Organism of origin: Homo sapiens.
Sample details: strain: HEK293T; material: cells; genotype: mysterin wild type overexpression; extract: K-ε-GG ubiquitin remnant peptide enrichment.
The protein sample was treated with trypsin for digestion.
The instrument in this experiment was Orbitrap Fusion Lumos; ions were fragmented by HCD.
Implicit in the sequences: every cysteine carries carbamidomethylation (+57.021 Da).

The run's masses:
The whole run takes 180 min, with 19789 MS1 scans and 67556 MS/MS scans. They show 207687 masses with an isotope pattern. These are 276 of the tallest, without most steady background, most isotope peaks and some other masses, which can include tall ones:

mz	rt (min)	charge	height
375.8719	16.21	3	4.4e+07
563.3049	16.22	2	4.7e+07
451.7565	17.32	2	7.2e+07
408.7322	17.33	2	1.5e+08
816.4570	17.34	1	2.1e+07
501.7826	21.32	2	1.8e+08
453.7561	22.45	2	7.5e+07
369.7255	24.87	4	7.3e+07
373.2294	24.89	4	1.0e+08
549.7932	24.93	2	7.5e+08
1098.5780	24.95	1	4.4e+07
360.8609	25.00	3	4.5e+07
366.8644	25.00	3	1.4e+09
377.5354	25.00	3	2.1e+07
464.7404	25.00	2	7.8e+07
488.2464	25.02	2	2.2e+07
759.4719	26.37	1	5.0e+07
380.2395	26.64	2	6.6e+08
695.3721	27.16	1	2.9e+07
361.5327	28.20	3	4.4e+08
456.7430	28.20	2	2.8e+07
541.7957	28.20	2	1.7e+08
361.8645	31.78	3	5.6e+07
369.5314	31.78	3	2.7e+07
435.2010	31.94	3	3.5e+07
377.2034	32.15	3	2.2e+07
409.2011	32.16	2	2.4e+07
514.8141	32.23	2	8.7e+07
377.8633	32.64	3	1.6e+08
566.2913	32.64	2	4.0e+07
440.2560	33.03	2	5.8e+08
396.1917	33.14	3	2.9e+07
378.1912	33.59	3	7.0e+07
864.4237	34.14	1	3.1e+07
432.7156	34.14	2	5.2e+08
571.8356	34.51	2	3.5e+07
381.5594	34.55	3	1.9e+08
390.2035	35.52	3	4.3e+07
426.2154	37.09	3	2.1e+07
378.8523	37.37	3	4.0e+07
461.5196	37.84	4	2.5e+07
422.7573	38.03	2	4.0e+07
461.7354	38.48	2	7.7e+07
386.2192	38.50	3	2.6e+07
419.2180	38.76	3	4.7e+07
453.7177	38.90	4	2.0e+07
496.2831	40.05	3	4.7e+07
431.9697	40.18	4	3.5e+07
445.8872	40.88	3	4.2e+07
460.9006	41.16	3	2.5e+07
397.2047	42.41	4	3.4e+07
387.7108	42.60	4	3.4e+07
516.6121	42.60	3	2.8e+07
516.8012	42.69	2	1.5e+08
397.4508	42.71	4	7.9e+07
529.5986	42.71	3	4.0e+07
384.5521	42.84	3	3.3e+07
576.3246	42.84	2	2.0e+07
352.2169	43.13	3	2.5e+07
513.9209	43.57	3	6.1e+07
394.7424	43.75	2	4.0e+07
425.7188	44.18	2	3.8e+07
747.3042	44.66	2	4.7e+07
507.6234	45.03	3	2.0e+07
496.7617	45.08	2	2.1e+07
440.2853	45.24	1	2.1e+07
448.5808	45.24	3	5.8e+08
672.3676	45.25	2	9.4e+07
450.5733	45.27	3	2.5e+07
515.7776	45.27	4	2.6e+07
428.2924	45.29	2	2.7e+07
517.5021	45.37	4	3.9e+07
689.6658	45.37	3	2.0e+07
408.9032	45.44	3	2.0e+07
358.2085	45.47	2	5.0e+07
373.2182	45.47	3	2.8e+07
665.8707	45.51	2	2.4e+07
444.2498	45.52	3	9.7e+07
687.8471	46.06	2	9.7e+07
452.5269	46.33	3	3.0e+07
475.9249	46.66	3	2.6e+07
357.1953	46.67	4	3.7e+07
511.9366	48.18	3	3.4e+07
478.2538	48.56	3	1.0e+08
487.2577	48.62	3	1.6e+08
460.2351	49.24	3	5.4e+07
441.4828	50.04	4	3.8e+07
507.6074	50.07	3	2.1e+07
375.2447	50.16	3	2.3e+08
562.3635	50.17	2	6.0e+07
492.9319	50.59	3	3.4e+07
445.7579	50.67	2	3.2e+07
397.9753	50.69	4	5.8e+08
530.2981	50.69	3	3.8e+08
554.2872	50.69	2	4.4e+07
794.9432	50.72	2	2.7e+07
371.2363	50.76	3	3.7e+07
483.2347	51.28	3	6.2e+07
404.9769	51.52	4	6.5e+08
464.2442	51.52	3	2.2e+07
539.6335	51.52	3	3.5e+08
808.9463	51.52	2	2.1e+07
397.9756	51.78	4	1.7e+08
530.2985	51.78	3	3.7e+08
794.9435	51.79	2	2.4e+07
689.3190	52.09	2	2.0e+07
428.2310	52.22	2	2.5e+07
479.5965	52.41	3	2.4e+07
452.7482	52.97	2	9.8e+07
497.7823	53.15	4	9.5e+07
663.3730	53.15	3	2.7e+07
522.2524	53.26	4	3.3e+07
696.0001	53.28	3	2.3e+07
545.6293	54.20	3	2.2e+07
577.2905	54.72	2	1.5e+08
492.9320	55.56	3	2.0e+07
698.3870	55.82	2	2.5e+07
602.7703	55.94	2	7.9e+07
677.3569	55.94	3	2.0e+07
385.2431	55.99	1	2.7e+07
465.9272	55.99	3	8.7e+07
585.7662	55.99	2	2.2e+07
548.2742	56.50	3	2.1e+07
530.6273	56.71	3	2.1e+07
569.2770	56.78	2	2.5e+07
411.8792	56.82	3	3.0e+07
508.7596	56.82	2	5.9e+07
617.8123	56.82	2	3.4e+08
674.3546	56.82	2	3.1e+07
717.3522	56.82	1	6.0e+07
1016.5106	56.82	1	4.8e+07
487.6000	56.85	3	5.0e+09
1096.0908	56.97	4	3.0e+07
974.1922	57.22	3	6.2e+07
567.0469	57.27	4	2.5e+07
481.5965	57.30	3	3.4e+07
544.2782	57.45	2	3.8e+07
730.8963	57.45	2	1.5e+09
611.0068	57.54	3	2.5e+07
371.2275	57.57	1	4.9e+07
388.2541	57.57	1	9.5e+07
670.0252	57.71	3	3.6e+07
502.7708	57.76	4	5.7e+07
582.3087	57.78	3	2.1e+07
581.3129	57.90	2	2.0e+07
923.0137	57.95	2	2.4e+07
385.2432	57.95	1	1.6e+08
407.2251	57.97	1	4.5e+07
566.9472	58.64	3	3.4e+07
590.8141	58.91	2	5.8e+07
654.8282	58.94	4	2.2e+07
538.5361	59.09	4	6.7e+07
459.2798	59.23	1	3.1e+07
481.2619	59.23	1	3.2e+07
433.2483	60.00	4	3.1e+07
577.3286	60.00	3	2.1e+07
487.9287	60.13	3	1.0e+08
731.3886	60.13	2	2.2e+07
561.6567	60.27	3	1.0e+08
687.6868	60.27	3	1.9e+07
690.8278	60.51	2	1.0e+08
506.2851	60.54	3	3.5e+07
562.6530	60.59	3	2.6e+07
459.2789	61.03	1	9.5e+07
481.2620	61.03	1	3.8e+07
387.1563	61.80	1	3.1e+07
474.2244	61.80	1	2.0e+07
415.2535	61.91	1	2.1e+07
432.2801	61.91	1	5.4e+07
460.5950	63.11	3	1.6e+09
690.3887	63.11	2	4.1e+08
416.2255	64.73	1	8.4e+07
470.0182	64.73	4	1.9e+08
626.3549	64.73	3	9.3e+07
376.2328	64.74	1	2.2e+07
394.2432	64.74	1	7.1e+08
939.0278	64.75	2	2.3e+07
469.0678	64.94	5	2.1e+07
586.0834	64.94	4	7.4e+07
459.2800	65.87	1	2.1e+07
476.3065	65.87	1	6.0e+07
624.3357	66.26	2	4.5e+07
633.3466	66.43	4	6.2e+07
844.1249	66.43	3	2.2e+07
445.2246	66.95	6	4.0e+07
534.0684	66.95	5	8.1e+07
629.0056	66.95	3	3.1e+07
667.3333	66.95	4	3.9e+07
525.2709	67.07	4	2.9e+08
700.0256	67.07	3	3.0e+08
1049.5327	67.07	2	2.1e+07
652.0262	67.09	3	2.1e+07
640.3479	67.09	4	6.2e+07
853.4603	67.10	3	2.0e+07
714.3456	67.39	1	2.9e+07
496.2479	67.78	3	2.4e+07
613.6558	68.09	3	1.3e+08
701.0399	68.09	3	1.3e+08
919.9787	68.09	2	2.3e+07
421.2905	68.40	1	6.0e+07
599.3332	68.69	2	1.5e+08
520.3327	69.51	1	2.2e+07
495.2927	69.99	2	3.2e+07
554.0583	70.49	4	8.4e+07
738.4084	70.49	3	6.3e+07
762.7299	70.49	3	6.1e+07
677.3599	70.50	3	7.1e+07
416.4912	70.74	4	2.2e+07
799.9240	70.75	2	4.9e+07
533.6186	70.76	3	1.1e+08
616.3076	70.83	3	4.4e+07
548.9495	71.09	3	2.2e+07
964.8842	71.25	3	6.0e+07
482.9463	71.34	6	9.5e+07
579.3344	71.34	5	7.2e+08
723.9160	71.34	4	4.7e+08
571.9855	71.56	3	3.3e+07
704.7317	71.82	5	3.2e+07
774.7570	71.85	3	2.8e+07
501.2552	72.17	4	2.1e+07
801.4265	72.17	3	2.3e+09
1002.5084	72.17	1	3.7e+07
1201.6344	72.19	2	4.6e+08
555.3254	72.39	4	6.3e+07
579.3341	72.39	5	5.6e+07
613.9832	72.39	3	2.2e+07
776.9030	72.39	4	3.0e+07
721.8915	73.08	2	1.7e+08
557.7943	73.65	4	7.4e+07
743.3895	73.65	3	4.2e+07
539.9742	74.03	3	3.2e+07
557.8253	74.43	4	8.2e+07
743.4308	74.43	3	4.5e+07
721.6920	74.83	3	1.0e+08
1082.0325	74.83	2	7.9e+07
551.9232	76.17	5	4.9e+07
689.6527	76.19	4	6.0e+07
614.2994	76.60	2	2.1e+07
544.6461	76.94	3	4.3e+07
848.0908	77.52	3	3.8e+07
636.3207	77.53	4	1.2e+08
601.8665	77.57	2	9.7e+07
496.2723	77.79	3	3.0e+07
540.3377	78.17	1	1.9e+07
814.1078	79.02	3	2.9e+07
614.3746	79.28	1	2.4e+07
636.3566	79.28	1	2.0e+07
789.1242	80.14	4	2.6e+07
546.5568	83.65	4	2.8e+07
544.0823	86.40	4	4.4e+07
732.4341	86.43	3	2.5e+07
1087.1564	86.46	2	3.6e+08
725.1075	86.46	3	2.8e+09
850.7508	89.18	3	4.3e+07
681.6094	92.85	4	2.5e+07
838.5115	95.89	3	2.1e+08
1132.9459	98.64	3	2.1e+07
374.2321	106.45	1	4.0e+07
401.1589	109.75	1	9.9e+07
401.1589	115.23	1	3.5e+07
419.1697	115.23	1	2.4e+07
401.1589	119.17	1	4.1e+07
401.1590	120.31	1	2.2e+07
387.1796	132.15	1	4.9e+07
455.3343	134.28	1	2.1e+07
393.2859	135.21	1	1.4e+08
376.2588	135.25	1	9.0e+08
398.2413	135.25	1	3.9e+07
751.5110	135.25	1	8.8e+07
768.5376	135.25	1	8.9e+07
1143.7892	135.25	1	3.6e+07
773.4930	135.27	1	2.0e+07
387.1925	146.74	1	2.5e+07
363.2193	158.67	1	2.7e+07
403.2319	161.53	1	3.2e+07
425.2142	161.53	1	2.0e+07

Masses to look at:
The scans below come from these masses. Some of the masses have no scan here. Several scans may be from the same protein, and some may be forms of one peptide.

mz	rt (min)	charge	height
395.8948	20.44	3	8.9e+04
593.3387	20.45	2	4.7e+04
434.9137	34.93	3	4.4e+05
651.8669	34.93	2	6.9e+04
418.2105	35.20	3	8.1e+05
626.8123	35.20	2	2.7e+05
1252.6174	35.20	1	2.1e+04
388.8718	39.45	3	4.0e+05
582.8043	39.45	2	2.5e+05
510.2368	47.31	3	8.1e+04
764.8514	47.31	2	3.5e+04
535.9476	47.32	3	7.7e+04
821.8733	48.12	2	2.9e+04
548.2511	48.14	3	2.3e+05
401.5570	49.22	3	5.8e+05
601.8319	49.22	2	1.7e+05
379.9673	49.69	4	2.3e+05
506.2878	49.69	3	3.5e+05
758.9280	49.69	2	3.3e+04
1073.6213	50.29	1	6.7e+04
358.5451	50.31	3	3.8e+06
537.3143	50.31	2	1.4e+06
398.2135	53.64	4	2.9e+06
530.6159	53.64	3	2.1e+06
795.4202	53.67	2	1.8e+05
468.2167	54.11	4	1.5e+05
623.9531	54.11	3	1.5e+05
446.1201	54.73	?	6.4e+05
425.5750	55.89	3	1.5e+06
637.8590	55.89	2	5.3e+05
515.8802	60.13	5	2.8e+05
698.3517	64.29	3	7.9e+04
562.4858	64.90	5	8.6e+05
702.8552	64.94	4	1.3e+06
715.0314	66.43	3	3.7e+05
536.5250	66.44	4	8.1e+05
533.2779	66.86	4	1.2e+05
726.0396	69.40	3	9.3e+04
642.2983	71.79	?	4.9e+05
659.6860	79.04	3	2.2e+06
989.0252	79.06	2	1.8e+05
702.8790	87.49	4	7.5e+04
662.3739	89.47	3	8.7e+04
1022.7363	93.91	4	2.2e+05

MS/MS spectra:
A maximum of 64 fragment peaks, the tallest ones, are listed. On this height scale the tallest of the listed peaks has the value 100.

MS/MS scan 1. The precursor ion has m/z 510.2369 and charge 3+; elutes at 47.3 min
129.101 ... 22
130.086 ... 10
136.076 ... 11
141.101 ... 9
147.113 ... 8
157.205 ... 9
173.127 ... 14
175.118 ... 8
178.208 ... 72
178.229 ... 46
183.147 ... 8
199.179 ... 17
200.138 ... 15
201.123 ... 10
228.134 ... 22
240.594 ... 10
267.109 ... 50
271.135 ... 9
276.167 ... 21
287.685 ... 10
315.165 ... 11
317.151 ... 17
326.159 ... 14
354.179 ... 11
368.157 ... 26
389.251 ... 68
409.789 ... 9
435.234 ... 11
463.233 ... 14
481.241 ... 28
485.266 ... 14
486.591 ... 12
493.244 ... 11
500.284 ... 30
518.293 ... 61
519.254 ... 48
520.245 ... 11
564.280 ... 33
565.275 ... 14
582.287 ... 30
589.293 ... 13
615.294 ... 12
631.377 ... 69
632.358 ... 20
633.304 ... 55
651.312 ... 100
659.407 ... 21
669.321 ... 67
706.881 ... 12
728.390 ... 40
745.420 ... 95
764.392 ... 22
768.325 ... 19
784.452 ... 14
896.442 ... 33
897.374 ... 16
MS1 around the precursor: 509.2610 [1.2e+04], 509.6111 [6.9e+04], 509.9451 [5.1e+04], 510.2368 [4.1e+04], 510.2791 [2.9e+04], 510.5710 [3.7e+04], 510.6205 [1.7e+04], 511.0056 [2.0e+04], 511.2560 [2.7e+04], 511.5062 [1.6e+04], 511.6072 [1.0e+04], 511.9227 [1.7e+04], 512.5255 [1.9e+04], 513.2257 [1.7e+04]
Proposed peptide: KSMYEEEINETR (confidence 0.90)
Protein: Lamin-B1 (LMNB1, P20700)
Peak annotations:
- y4, 519.254
- y2, 276.167
- b6, 768.325
- b7, 897.374
- Imm-Y, 136.076
- y1, 175.118

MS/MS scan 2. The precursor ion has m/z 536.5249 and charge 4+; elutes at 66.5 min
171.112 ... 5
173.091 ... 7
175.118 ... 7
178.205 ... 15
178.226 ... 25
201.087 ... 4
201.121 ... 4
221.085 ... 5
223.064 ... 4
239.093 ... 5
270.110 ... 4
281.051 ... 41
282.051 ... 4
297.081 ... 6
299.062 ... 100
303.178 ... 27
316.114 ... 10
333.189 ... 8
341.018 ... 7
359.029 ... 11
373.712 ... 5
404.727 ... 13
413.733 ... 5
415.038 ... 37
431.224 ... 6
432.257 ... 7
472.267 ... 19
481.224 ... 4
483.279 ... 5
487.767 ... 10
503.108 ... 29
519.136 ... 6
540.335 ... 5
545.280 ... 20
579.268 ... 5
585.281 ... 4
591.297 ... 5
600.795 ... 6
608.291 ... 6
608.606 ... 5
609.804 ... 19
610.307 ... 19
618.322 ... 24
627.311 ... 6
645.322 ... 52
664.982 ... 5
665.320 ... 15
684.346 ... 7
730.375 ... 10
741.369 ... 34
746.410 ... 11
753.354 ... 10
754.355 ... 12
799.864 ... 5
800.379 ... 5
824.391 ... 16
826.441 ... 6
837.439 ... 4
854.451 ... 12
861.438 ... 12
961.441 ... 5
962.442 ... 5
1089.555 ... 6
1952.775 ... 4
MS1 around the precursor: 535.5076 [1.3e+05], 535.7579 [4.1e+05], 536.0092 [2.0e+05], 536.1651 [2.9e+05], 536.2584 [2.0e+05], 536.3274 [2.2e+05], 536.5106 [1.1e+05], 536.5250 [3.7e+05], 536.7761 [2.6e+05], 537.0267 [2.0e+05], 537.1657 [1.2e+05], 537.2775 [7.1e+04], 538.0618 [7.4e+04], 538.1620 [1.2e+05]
Proposed peptide: ARPFPDGLAEDIDKGEVSAR (confidence 0.99)
Protein: Elongation factor 2 (EEF2, P13639)
Peak annotations:
- y12²⁺, 645.322
- b7, 741.369
- y6, 618.322
- y10²⁺, 545.280
- b4, 472.267
- y11²⁺ M+1, 610.307
- y11²⁺, 609.804
- b8, 854.451
- y8, 861.438
- y7, 746.410
- y9²⁺, 487.767
- int. AED, 316.114
- y14²⁺, 730.375
- y3, 333.189
- b6, 684.346
- y1, 175.118
- y4, 432.257
- y11-H2O²⁺, 600.795
- y10, 1089.555
- y8²⁺, 431.224
- int. PFPDGL, 627.311
- y7²⁺, 373.712
- b11²⁺, 585.281
- int. PDG, 270.110

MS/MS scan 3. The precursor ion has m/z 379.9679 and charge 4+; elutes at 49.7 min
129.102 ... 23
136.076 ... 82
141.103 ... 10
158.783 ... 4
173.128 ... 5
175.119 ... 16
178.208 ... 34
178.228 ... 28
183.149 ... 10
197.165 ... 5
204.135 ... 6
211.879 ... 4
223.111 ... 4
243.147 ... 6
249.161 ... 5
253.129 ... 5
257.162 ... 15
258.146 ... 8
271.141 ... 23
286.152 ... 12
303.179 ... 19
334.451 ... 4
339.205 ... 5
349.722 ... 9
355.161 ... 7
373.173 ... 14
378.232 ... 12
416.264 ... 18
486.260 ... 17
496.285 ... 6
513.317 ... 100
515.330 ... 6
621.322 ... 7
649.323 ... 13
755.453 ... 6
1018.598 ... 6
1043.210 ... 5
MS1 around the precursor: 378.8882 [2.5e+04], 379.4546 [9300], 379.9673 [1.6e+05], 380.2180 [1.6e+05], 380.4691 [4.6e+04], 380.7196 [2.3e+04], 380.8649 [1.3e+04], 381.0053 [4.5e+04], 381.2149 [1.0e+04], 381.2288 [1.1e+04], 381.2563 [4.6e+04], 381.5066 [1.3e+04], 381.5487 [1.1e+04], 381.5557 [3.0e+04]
Proposed peptide: KEDLYLK(+114.04)PIQR (confidence 0.99)
Protein: Elongation factor 2 (EEF2, P13639)
Peak annotations:
- y4, 513.317
- Imm-Y, 136.076
- y2, 303.179
- y3, 416.264
- b4, 486.260
- y1, 175.119
- y4²⁺, 257.162
- b3, 373.173
- b5, 649.323
- y5²⁺, 378.232
- y2-NH3, 286.152
- b2, 258.146
- b3-H2O, 355.161
- y5, 755.453
- int. PIQ, 339.205

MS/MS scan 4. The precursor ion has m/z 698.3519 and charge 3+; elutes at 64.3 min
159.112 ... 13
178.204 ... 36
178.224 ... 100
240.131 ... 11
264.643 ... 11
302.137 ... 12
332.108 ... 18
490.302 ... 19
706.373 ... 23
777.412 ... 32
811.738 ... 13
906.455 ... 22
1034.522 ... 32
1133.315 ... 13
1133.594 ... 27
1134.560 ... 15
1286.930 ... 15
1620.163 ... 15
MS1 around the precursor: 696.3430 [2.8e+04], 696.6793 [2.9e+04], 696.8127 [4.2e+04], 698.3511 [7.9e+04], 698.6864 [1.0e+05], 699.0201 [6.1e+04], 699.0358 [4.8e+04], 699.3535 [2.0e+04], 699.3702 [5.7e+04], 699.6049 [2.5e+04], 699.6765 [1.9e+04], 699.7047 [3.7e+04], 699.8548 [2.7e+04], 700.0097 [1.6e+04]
Proposed peptide: VSDESLSK(+114.04)VQEAESPVFK (confidence 0.90)
Protein: Sodium-dependent phosphate transporter 2 (SLC20A2, Q08357)
Peak annotations:
- y7, 777.412
- y9, 1034.522
- y10, 1133.594
- y6, 706.373
- y8, 906.455
- y4, 490.302
- int. SDE, 332.108
- a2, 159.112
- b3, 302.137

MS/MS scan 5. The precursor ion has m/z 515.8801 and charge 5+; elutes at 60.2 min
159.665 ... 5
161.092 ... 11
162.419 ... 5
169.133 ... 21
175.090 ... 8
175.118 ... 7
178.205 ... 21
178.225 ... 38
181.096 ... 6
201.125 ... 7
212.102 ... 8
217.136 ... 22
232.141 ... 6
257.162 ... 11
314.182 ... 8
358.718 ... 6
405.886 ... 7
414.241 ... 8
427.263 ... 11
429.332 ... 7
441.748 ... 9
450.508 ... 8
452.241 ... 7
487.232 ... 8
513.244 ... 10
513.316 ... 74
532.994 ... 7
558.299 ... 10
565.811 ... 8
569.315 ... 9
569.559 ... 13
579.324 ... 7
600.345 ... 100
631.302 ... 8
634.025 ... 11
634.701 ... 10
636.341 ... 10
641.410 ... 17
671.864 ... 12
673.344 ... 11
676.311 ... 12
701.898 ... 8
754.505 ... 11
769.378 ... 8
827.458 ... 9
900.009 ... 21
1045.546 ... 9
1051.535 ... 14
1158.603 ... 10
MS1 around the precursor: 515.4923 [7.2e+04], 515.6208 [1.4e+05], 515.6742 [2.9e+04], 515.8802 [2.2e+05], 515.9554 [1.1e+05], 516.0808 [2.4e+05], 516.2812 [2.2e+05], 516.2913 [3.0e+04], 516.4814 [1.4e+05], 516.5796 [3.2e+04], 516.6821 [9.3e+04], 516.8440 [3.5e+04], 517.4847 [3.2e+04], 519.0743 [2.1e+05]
Relative to scan 3, the neutral mass is about 1058.52 Da heavier. The peaks in common include scan 3's y1, y4 and y4²⁺.
Proposed peptide: IMGPNYTPGK(+114.04)KEDLYLKPIQR (confidence 0.70) or IMGPNYTPGKK(+114.04)EDLYLKPIQR (confidence 0.20)
Protein: Elongation factor 2 (EEF2, P13639)
Peak annotations for the first candidate:
- y14³⁺, 600.345
- y4, 513.316
- a2, 217.136
- y14²⁺, 900.009
- y5, 641.410
- b6, 676.311
- y6, 754.505
- y4²⁺, 257.162
- y15³⁺, 634.025
- b5, 513.244
- y11²⁺, 701.898
- int. PGK(+114.04)KED, 769.378
- int. PN, 212.102
- y1, 175.118

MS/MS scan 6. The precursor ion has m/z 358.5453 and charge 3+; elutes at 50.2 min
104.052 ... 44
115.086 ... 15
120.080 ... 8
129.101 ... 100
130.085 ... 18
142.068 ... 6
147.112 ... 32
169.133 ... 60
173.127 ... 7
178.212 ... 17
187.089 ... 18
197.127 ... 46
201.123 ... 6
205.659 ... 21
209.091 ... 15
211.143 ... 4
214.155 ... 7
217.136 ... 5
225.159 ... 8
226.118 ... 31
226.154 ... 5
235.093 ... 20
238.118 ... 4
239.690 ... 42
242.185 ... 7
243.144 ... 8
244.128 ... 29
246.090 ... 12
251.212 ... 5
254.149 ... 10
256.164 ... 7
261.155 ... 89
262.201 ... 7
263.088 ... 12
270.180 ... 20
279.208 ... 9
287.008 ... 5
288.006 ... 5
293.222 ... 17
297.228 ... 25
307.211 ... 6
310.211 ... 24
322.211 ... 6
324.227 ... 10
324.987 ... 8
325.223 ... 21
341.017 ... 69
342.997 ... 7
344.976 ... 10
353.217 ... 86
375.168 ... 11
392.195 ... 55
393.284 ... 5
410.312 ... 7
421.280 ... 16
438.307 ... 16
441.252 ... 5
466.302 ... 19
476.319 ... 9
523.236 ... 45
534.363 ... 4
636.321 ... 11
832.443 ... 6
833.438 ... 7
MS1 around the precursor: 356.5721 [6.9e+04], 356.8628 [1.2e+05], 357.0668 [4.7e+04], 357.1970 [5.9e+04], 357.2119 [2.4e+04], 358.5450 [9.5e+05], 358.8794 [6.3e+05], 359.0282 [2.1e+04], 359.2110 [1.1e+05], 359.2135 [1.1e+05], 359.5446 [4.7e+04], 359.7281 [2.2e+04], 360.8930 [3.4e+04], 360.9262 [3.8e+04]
Proposed peptide: IKPVLMMNK (confidence 0.99)
Protein: Elongation factor 2 (EEF2, P13639)
Peak annotations:
- y1-H2O, 129.101
- y2, 261.155
- y3, 392.195
- y4, 523.236
- Imm-M, 104.052
- y1, 147.112
- y2-NH3, 244.128
- int. PVL, 310.211
- int. KPV, 325.223
- y1-NH3, 130.085
- b4, 438.307
- b4-NH3, 421.280
- y3-NH3, 375.168
- y5, 636.321
- y2-H2O, 243.144
- b2-NH3, 225.159
- b2, 242.185
- a4, 410.312
- y7, 832.443
- b3-NH3, 322.211
- int. PVLM, 441.252
- b5-NH3, 534.363
- b4-NH3²⁺, 211.143

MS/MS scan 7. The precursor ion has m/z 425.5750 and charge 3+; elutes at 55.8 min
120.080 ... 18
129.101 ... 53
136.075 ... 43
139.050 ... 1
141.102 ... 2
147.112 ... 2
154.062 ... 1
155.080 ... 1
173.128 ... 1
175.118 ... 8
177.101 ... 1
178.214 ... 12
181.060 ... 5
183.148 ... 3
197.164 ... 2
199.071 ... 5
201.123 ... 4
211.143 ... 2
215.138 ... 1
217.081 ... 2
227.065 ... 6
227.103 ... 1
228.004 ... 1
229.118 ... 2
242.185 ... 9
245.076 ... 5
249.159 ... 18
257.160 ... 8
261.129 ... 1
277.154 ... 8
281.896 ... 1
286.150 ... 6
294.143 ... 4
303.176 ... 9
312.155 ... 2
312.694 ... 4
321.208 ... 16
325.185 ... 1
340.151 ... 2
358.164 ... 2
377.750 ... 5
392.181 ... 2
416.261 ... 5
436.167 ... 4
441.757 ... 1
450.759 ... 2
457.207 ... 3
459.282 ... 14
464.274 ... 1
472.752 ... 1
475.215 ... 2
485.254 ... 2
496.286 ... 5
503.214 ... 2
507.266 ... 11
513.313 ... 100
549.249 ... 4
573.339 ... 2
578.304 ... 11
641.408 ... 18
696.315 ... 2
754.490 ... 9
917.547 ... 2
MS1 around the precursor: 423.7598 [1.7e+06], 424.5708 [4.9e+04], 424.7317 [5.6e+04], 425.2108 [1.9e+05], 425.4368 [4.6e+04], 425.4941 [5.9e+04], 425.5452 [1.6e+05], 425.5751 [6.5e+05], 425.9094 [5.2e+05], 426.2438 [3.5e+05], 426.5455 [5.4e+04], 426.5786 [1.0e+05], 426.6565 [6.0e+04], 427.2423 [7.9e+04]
Against scan 3, this peptide measures about 242.14 Da lighter. Shared peaks include scan 3's y1, y2, y3, y4 and y4²⁺.
Proposed peptide: EDLYLKPIQR (confidence 0.99)
Protein: Elongation factor 2 (EEF2, P13639)
Peak annotations:
- y4, 513.313
- Imm-Y, 136.075
- y5, 641.408
- int. LY-CO, 249.159
- y5²⁺, 321.208
- y7²⁺, 459.282
- int. LK, 242.185
- y6, 754.490
- y2, 303.176
- y4²⁺, 257.160
- y1, 175.118
- int. LY, 277.154
- b2-H2O, 227.065
- y2-NH3, 286.150
- y3, 416.261
- b2, 245.076
- y4-NH3, 496.286
- y6²⁺, 377.750
- int. DL-CO, 201.123
- y5-NH3²⁺, 312.694
- int. PI-CO, 183.148
- b3-H2O, 340.151
- b4-H2O, 503.214
- b3, 358.164
- int. DL, 229.118
- a2, 217.081
- int. DLY, 392.181
- int. PI, 211.143
- y7, 917.547
- y9²⁺, 573.339

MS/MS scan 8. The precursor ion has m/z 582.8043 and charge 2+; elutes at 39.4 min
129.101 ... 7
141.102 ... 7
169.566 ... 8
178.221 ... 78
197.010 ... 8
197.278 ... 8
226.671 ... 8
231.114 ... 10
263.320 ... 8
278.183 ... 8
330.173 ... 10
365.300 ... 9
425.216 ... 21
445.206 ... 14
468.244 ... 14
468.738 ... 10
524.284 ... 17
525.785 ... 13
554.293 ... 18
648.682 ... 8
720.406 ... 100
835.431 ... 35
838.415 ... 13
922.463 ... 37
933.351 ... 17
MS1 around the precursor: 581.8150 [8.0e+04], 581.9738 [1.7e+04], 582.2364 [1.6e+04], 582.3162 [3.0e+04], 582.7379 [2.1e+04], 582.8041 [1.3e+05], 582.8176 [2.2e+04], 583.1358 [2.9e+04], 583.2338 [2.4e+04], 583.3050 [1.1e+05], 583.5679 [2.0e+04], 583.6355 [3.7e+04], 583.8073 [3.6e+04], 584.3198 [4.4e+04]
Proposed peptide: K(+114.04)SDPVVSYR (confidence 0.99)
Protein: Elongation factor 2 (EEF2, P13639)
Peak annotations:
- y6, 720.406
- y8, 922.463
- y7, 835.431
- y3, 425.216
- y4, 524.284
- b3, 445.206
- b2, 330.173

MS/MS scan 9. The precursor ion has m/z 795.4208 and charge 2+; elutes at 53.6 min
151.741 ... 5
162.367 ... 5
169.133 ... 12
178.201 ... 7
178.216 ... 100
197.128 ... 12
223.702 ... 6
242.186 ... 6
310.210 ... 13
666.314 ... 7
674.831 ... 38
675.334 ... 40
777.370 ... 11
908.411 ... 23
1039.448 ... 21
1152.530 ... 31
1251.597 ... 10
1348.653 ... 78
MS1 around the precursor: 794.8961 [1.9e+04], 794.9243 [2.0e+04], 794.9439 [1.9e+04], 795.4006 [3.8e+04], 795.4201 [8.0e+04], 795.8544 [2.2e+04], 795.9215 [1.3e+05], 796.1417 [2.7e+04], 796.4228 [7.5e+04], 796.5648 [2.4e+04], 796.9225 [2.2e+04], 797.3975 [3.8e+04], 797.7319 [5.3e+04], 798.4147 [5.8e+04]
Relative to scan 6, the neutral mass is about 516.21 Da heavier. Shared peaks include that scan's b2. Moved by the same mass: scan 6's y2 to 777.370 (y5 here), y3 to 908.411 (y6 here), y4 to 1039.448 (y7 here), y5 to 1152.530 (y8 here), y7 to 1348.653 (y10 here).
Proposed peptide: IKPVLMMNK(+114.04)MDR (confidence 0.99)
Protein: Elongation factor 2 (EEF2, P13639)
Peak annotations:
- y10, 1348.653
- y10²⁺ M+1, 675.334
- y10²⁺, 674.831
- y8, 1152.530
- y6, 908.411
- y7, 1039.448
- int. PVL, 310.210
- int. PV-CO, 169.133
- int. PV, 197.128
- y5, 777.370
- y9, 1251.597
- y10-NH3²⁺, 666.314
- b2, 242.186

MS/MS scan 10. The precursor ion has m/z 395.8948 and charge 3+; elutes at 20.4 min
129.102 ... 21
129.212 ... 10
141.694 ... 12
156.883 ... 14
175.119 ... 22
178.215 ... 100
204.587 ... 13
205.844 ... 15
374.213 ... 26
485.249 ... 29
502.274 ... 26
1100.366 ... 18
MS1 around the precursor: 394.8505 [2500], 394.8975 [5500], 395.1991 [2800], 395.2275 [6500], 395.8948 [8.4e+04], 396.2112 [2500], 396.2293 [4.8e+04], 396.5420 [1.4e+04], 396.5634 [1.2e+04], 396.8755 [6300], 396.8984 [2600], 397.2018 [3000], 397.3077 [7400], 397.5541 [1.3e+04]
Proposed peptide: KAK(+114.04)ELQQAR (confidence 0.85) or K(+114.04)AKELQQAR (confidence 0.05)
Protein: Coatomer subunit delta (ARCN1, P48444)
Peak annotations for the first candidate:
- y4-NH3, 485.249
- y3, 374.213
- y4, 502.274
- y1, 175.119

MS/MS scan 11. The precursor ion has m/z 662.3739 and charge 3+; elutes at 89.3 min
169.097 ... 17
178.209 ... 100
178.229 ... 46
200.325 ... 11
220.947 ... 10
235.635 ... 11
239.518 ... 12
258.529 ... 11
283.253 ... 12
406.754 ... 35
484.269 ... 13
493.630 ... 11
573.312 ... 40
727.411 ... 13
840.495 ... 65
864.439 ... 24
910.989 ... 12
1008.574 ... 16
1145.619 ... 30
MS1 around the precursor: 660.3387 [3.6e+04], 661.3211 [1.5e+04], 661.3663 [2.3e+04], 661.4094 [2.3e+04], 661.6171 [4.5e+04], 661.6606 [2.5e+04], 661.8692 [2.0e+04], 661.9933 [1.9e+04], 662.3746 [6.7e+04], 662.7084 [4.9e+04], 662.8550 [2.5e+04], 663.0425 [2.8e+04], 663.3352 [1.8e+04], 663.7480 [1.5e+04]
Proposed peptide: K(+114.04)GLKEGIPALDNFLDKL (confidence 0.50) or KGLK(+114.04)EGIPALDNFLDKL (confidence 0.40)
Protein: Elongation factor 2 (EEF2, P13639)
Peak annotations for the first candidate:
- b7, 840.495
- y10²⁺, 573.312
- y10, 1145.619
- y7, 864.439
- b9, 1008.574
- b6, 727.411

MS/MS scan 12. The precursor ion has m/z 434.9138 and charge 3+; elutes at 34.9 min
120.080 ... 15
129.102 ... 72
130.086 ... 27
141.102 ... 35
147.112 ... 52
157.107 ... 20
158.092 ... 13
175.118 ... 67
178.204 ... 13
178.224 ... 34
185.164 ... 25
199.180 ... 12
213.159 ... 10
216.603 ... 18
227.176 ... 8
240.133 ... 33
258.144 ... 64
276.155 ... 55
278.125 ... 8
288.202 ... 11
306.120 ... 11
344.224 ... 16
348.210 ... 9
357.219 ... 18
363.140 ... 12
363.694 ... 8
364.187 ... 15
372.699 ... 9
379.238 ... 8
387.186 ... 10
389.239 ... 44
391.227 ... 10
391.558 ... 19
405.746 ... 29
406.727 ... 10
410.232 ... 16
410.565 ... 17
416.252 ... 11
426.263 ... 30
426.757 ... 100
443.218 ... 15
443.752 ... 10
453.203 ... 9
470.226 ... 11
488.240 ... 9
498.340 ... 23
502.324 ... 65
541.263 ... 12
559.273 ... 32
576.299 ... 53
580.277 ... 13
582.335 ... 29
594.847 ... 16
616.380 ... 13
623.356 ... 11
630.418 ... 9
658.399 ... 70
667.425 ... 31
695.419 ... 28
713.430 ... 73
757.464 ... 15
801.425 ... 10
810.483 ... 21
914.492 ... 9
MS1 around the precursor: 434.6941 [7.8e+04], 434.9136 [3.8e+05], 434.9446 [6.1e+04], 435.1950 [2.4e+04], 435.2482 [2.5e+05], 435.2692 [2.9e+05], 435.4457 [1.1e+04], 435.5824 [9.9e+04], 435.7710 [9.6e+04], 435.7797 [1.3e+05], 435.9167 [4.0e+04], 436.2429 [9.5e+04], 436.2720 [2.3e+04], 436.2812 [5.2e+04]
Proposed peptide: KEETAK(+114.04)LIEK (confidence 0.99)
Protein: Elongation factor 2 (EEF2, P13639)
Peak annotations:
- y1-H2O, 129.102
- y4, 502.324
- b2, 258.144
- y2, 276.155
- y1, 147.112
- y3, 389.239
- b2-H2O, 240.133
- b5, 559.273
- y1-NH3, 130.086
- b5-H2O, 541.263
- b4-H2O, 470.226
- b3, 387.186
- b7, 914.492
- b4, 488.240

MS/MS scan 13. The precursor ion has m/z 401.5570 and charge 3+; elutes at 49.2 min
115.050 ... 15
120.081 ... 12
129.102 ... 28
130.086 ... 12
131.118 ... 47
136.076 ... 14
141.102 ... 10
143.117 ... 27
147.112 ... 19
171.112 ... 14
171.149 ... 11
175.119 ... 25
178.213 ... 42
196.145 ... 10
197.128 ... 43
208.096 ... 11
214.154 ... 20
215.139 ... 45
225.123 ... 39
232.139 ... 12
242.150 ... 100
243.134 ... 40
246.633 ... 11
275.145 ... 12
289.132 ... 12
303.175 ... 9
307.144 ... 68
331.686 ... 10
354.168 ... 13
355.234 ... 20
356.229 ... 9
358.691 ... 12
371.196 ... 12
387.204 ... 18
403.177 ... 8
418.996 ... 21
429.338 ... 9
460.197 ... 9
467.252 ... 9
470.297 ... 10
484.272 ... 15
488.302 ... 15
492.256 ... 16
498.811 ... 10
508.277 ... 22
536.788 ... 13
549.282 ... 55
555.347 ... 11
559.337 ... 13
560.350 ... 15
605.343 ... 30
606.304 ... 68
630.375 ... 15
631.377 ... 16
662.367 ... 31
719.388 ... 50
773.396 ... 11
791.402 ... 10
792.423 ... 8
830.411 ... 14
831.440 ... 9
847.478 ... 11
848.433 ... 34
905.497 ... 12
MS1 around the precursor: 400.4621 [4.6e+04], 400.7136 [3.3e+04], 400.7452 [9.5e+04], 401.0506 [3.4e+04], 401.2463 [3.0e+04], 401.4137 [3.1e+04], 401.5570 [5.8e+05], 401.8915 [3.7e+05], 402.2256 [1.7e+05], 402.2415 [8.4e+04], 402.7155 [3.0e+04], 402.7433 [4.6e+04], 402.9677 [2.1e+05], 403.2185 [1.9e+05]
Proposed peptide: LQIELGK(+114.04)CK (confidence 0.99)
Protein: Lamin-B1 (LMNB1, P20700)
Peak annotations:
- b2, 242.150
- y4, 606.304
- y2, 307.144
- y3, 549.282
- y5, 719.388
- b2-NH3, 225.123
- y6, 848.433
- y1-H2O, 129.102
- a2, 214.154
- b3, 355.234
- y1, 147.112
- int. QIE, 371.196
- y1-NH3, 130.086
- y3²⁺, 275.145
- y2-H2O, 289.132
- int. GK(+114.04)C, 460.197
- b4-NH3, 467.252

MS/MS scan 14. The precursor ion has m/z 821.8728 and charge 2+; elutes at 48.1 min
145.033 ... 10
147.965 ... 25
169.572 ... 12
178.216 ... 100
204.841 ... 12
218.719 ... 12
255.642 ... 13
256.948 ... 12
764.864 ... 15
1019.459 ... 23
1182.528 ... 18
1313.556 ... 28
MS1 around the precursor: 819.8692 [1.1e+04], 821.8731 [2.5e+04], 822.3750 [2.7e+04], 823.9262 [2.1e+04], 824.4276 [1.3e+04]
Proposed peptide: K(+114.04)SMYEEEINETR (confidence 0.90)
Protein: Lamin-B1 (LMNB1, P20700)
Peak annotations:
- y10, 1313.556
- y8, 1019.459
- y9, 1182.528

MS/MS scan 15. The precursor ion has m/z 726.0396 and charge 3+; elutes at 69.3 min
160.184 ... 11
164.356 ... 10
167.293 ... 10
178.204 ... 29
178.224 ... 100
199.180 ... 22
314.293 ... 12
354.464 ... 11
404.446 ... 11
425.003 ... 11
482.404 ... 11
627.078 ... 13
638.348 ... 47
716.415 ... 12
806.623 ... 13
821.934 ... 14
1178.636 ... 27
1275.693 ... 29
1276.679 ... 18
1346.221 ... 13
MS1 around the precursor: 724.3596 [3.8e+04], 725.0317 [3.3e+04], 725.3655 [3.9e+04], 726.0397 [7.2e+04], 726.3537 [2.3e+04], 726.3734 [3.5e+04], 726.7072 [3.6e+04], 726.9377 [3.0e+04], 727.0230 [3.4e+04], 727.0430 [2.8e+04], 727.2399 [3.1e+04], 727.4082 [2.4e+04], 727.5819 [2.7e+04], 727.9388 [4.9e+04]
Proposed peptide: LLSADGQSEPPYTTWK(+114.04)IR (confidence 0.60)
Protein: Nocturnin (NOCT, Q9UK39), if the peptide is right
Peak annotations:
- y9²⁺, 638.348
- y9, 1275.693
- y8, 1178.636
- a2, 199.180
- y4, 716.415

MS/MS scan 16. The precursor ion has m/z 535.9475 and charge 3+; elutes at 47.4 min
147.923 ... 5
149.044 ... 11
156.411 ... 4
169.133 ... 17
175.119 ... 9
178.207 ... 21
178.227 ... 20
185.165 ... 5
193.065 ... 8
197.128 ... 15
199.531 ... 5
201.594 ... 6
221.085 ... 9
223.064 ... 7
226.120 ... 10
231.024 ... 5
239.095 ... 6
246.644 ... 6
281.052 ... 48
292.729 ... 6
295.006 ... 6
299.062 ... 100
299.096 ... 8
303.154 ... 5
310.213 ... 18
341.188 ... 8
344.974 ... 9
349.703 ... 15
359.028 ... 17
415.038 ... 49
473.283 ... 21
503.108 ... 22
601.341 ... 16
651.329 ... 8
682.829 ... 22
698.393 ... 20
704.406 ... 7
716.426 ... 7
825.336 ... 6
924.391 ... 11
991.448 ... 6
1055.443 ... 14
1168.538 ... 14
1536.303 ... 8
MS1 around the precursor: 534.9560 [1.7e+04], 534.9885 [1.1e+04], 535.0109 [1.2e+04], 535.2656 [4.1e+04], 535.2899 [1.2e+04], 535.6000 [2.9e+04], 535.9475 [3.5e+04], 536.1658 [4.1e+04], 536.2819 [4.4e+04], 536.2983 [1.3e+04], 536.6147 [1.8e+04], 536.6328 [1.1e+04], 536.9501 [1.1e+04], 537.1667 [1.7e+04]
Proposed peptide: IKPVLMMNK(+114.04)M(+15.99)DR (confidence 0.50) or IKPVLMM(+15.99)NK(+114.04)MDR (confidence 0.35)
Protein: Elongation factor 2 (EEF2, P13639)
Peak annotations for the first candidate:
- y10²⁺, 682.829
- y7, 1055.443
- y8, 1168.538
- y6, 924.391
- y1, 175.119
- y7-CH4SO, 991.448

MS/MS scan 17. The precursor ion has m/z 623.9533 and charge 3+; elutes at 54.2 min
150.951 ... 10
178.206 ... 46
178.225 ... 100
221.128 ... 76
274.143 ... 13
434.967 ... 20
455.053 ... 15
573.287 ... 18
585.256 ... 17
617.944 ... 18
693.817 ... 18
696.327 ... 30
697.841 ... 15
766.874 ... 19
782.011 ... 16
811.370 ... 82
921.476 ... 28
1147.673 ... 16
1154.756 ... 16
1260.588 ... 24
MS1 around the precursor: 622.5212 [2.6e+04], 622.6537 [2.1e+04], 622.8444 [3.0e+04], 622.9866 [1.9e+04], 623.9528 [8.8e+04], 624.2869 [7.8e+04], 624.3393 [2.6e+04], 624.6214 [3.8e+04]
Proposed peptide: TFTEMDSHEEK(+114.04)VFR (confidence 0.90)
Protein: Coatomer subunit delta (ARCN1, P48444)
Peak annotations:
- y12²⁺, 811.370
- a2, 221.128
- y10²⁺, 696.327
- y6, 921.476
- y9, 1260.588
- prec-H2O³⁺, 617.944
- y8²⁺, 573.287

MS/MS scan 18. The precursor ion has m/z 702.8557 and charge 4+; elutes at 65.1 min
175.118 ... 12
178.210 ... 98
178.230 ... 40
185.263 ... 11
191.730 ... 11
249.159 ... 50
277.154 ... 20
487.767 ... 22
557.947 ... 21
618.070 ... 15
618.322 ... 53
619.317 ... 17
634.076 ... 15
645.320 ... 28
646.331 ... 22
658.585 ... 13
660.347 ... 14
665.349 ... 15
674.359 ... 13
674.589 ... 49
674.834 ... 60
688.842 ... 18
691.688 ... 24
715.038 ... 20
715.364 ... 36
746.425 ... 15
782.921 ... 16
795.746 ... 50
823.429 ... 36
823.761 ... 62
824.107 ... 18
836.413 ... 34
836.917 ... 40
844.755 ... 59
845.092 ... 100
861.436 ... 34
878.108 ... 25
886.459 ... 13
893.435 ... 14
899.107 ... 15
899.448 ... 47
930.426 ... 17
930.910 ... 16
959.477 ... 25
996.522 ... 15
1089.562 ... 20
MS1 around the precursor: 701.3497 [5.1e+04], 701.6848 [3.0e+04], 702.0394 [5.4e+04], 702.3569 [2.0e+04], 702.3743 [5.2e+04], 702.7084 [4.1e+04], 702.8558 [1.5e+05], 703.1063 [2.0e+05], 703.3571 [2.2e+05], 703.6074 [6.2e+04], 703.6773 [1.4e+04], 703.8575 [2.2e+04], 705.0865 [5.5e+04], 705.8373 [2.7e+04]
Relative to scan 2, the neutral mass is about 665.32 Da heavier. Recurring here: scan 2's y1, y6, y7, y8, y9²⁺, y10 and y12²⁺.
Proposed peptide: LYM(+15.99)K(+114.04)ARPFPDGLAEDIDKGEVSAR (confidence 0.99)
Protein: Elongation factor 2 (EEF2, P13639)
Peak annotations:
- y22³⁺ M+1, 845.092
- y23⁴⁺ M+1, 674.834
- y22³⁺, 844.755
- y6, 618.322
- y21³⁺, 795.746
- a2, 249.159
- y23⁴⁺, 674.589
- y23³⁺ M+1, 899.448
- y16²⁺ M+1, 836.917
- y8, 861.436
- y16²⁺, 836.413
- y12²⁺, 645.320
- y9²⁺, 487.767
- y16³⁺, 557.947
- y20³⁺, 715.038
- b2, 277.154
- y10, 1089.562
- y23³⁺, 899.107
- y7, 746.425
- y1, 175.118

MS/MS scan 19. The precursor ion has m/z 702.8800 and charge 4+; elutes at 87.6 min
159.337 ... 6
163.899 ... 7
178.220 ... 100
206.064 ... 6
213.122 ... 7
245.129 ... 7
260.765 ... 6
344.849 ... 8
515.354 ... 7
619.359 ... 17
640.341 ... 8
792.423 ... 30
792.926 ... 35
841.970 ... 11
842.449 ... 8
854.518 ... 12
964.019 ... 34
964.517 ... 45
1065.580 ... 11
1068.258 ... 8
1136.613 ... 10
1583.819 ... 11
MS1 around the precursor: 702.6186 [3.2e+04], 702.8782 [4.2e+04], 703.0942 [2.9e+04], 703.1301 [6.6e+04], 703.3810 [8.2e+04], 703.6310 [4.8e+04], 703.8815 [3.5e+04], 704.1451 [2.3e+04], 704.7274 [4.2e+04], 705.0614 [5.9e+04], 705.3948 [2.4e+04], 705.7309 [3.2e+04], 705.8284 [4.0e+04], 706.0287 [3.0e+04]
Proposed peptide: QLNVNAK(+114.04)PFVPNVHAAEFVPSFLR (confidence 0.90)
Protein: Isoform 2 of Eukaryotic peptide chain release factor GTP-binding subunit ERF3A (GSPT1, P15170-2) (or a close relative)
Peak annotations:
- y17²⁺ M+1, 964.517
- y14²⁺ M+1, 792.926
- y17²⁺, 964.019
- y14²⁺, 792.423
- y5, 619.359
- y14, 1583.819
- y15²⁺, 841.970
- y9, 1065.580
- y10, 1136.613
- b6, 640.341

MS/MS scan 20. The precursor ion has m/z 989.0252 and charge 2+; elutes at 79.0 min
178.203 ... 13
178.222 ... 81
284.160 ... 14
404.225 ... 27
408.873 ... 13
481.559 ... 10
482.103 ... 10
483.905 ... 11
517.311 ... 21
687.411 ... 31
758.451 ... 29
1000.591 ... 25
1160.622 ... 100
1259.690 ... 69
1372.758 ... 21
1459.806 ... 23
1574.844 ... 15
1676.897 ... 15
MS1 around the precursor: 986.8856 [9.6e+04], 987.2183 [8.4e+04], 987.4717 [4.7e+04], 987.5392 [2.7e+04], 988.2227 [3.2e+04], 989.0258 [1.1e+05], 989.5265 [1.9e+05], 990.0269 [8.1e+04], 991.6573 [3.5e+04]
Proposed peptide: STLTDSLVCK(+114.04)AGIIASAR (confidence 0.99)
Protein: Elongation factor 2 (EEF2, P13639)
Peak annotations:
- y10, 1160.622
- y11, 1259.690
- y7, 687.411
- y8, 758.451
- y4, 404.225
- y9, 1000.591
- y13, 1459.806
- y12, 1372.758
- y5, 517.311
- y14, 1574.844
- b3-H2O, 284.160

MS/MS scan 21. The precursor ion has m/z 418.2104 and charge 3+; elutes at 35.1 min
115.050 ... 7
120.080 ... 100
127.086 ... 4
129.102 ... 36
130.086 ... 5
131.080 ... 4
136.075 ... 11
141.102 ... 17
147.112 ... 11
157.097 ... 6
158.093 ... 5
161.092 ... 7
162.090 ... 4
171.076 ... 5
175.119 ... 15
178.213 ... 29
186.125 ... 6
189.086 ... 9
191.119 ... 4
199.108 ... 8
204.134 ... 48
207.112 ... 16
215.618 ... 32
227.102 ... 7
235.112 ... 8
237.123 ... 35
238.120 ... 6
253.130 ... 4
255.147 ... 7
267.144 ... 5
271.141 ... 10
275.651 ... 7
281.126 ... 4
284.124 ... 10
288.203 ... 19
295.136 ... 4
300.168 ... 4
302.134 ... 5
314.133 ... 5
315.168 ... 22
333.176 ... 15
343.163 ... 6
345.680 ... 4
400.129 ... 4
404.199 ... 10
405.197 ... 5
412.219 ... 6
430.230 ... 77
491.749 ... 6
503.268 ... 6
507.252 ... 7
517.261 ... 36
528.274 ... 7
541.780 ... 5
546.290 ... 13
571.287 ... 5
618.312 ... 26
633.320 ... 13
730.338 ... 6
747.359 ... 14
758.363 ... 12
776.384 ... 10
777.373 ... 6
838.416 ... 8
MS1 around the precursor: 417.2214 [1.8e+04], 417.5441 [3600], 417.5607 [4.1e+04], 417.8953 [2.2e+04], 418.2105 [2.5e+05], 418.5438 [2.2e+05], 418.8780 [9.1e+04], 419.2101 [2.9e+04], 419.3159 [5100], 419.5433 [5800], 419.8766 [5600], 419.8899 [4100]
Proposed peptide: FSK(+114.04)SATSPEGK (confidence 0.99)
Protein: Elongation factor 2 (EEF2, P13639)
Peak annotations:
- Imm-F, 120.080
- y4, 430.230
- y2, 204.134
- y1-H2O, 129.102
- y5, 517.261
- y4²⁺, 215.618
- y6, 618.312
- y3-H2O, 315.168
- a2, 207.112
- y3, 333.176
- y8-H2O, 758.363
- y1, 147.112
- y8, 776.384
- int. PEG, 284.124
- int. TS, 189.086
- int. PE-CO, 199.108
- int. PE, 227.102
- int. TS-CO, 161.092
- y2-H2O, 186.125
- y4-H2O, 412.219
- y1-NH3, 130.086
- int. TS-H2O, 171.076
- int. SPE, 314.133

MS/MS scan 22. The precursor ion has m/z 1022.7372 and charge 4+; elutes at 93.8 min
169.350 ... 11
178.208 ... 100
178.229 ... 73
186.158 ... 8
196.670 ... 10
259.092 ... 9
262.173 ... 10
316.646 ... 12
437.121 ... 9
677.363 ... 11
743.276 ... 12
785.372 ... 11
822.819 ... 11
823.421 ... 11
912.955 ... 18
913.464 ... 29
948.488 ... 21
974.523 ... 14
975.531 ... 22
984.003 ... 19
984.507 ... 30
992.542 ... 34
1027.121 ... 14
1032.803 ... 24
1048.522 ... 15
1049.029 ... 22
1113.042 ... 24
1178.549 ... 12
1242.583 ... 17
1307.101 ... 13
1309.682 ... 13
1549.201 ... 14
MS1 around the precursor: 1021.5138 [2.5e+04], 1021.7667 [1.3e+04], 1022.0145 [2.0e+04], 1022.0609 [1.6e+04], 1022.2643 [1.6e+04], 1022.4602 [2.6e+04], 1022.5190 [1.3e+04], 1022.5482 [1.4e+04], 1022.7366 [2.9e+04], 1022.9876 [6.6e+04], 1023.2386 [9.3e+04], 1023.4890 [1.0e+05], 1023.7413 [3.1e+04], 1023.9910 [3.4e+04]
Proposed peptide: STVFK(+114.04)TTIPEEEEEEEEAAGVVVEEELFHQQGTPR (confidence 0.90)
Protein: Lamin-B1 (LMNB1, P20700)
Peak annotations:
- b8, 992.542
- y18²⁺ M+1, 984.507
- y16²⁺ M+1, 913.464
- y27³⁺, 1032.803
- y20²⁺, 1113.042
- y19²⁺ M+1, 1049.029
- b8-NH3, 975.531
- y17²⁺, 948.488
- y18²⁺, 984.003
- y16²⁺, 912.955
- y19²⁺, 1048.522
- b8-H2O, 974.523
- int. PEEEEE, 743.276
- b5, 677.363
- y7, 823.421
- y13²⁺, 785.372

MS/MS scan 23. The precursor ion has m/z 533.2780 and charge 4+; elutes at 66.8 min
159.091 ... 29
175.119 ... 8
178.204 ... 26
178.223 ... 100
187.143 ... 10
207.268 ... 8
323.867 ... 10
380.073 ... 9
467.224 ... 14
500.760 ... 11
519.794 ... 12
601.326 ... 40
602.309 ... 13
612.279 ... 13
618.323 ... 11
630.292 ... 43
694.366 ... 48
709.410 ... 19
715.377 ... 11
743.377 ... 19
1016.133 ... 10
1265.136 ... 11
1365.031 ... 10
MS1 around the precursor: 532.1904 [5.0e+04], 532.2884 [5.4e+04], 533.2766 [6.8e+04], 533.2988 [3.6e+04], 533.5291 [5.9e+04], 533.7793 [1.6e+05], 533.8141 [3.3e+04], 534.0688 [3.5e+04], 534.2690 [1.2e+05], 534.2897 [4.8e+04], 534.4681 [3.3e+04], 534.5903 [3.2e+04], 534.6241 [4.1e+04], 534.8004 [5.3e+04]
Proposed peptide: HTLDYIWYSK(+114.04)HALNVR (confidence 0.90)
Protein: Nocturnin (NOCT, Q9UK39)
Peak annotations:
- y10²⁺, 694.366
- b5, 630.292
- y9²⁺, 601.326
- Imm-W, 159.091
- b6, 743.377
- y6, 709.410
- b4, 467.224
- b5-H2O, 612.279
- y8²⁺, 519.794
- a6, 715.377
- y1, 175.119

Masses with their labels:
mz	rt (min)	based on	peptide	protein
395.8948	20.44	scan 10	KAK(+114.04)ELQQAR (site uncertain)	ARCN1
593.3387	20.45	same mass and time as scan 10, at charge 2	KAK(+114.04)ELQQAR (site uncertain)	ARCN1
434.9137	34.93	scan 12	KEETAK(+114.04)LIEK	EEF2
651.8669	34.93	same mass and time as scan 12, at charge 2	KEETAK(+114.04)LIEK	EEF2
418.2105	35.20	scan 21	FSK(+114.04)SATSPEGK	EEF2
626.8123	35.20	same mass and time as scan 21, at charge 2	FSK(+114.04)SATSPEGK	EEF2
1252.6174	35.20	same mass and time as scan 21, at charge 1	FSK(+114.04)SATSPEGK	EEF2
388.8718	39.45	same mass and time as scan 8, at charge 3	K(+114.04)SDPVVSYR	EEF2
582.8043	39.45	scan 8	K(+114.04)SDPVVSYR	EEF2
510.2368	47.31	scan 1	KSMYEEEINETR	LMNB1
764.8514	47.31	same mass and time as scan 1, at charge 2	KSMYEEEINETR	LMNB1
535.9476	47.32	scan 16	IKPVLMMNK(+114.04)M(+15.99)DR (site uncertain)	EEF2
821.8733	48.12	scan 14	K(+114.04)SMYEEEINETR	LMNB1
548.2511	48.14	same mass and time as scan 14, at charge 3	K(+114.04)SMYEEEINETR	LMNB1
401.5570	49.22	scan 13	LQIELGK(+114.04)CK	LMNB1
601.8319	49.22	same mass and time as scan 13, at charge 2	LQIELGK(+114.04)CK	LMNB1
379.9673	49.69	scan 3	KEDLYLK(+114.04)PIQR	EEF2
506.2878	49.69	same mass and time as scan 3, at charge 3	KEDLYLK(+114.04)PIQR	EEF2
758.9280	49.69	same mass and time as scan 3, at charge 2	KEDLYLK(+114.04)PIQR	EEF2
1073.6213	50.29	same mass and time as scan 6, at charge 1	IKPVLMMNK	EEF2
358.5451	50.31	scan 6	IKPVLMMNK	EEF2
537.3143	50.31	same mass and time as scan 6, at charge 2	IKPVLMMNK	EEF2
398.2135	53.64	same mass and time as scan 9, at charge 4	IKPVLMMNK(+114.04)MDR	EEF2
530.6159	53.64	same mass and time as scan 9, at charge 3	IKPVLMMNK(+114.04)MDR	EEF2
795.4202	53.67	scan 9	IKPVLMMNK(+114.04)MDR	EEF2
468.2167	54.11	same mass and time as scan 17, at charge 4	TFTEMDSHEEK(+114.04)VFR	ARCN1
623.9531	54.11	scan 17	TFTEMDSHEEK(+114.04)VFR	ARCN1
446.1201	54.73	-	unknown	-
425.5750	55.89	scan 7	EDLYLKPIQR	EEF2
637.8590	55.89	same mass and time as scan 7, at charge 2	EDLYLKPIQR	EEF2
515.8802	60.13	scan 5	IMGPNYTPGK(+114.04)KEDLYLKPIQR (site uncertain)	EEF2
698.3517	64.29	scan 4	VSDESLSK(+114.04)VQEAESPVFK	SLC20A2
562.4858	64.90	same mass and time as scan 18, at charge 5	LYM(+15.99)K(+114.04)ARPFPDGLAEDIDKGEVSAR	EEF2
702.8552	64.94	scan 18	LYM(+15.99)K(+114.04)ARPFPDGLAEDIDKGEVSAR	EEF2
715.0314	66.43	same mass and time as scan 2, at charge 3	ARPFPDGLAEDIDKGEVSAR	EEF2
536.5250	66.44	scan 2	ARPFPDGLAEDIDKGEVSAR	EEF2
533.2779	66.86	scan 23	HTLDYIWYSK(+114.04)HALNVR	NOCT
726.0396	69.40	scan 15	LLSADGQSEPPYTTWK(+114.04)IR (uncertain)	NOCT, if the peptide is right
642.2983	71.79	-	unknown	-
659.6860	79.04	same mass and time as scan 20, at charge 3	STLTDSLVCK(+114.04)AGIIASAR	EEF2
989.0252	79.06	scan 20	STLTDSLVCK(+114.04)AGIIASAR	EEF2
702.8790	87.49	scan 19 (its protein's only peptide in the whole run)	QLNVNAK(+114.04)PFVPNVHAAEFVPSFLR	GSPT1 (or a close relative) (rests on one peptide)
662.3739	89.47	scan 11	K(+114.04)GLKEGIPALDNFLDKL (site uncertain)	EEF2
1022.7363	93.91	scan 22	STVFK(+114.04)TTIPEEEEEEEEAAGVVVEEELFHQQGTPR	LMNB1

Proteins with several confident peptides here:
- Scans 1, 13, 14 and 22: 3 peptides of Lamin-B1 (LMNB1, P20700). These scans cover residues 103-111, 209-220 and 543-577 of its 586 residues.
- Scans 2, 3, 5, 6, 7, 8, 9, 11, 12, 16, 18, 20 and 21: 12 peptides of Elongation factor 2 (EEF2, P13639). These scans cover residues 33-50, 151-162, 273-283, 309-318, 429-449, 572-580, 602-625 and 842-858 of its 858 residues.
- Scans 10 and 17: 2 peptides of Coatomer subunit delta (ARCN1, P48444). These scans cover residues 132-145 and 162-170 of its 511 residues.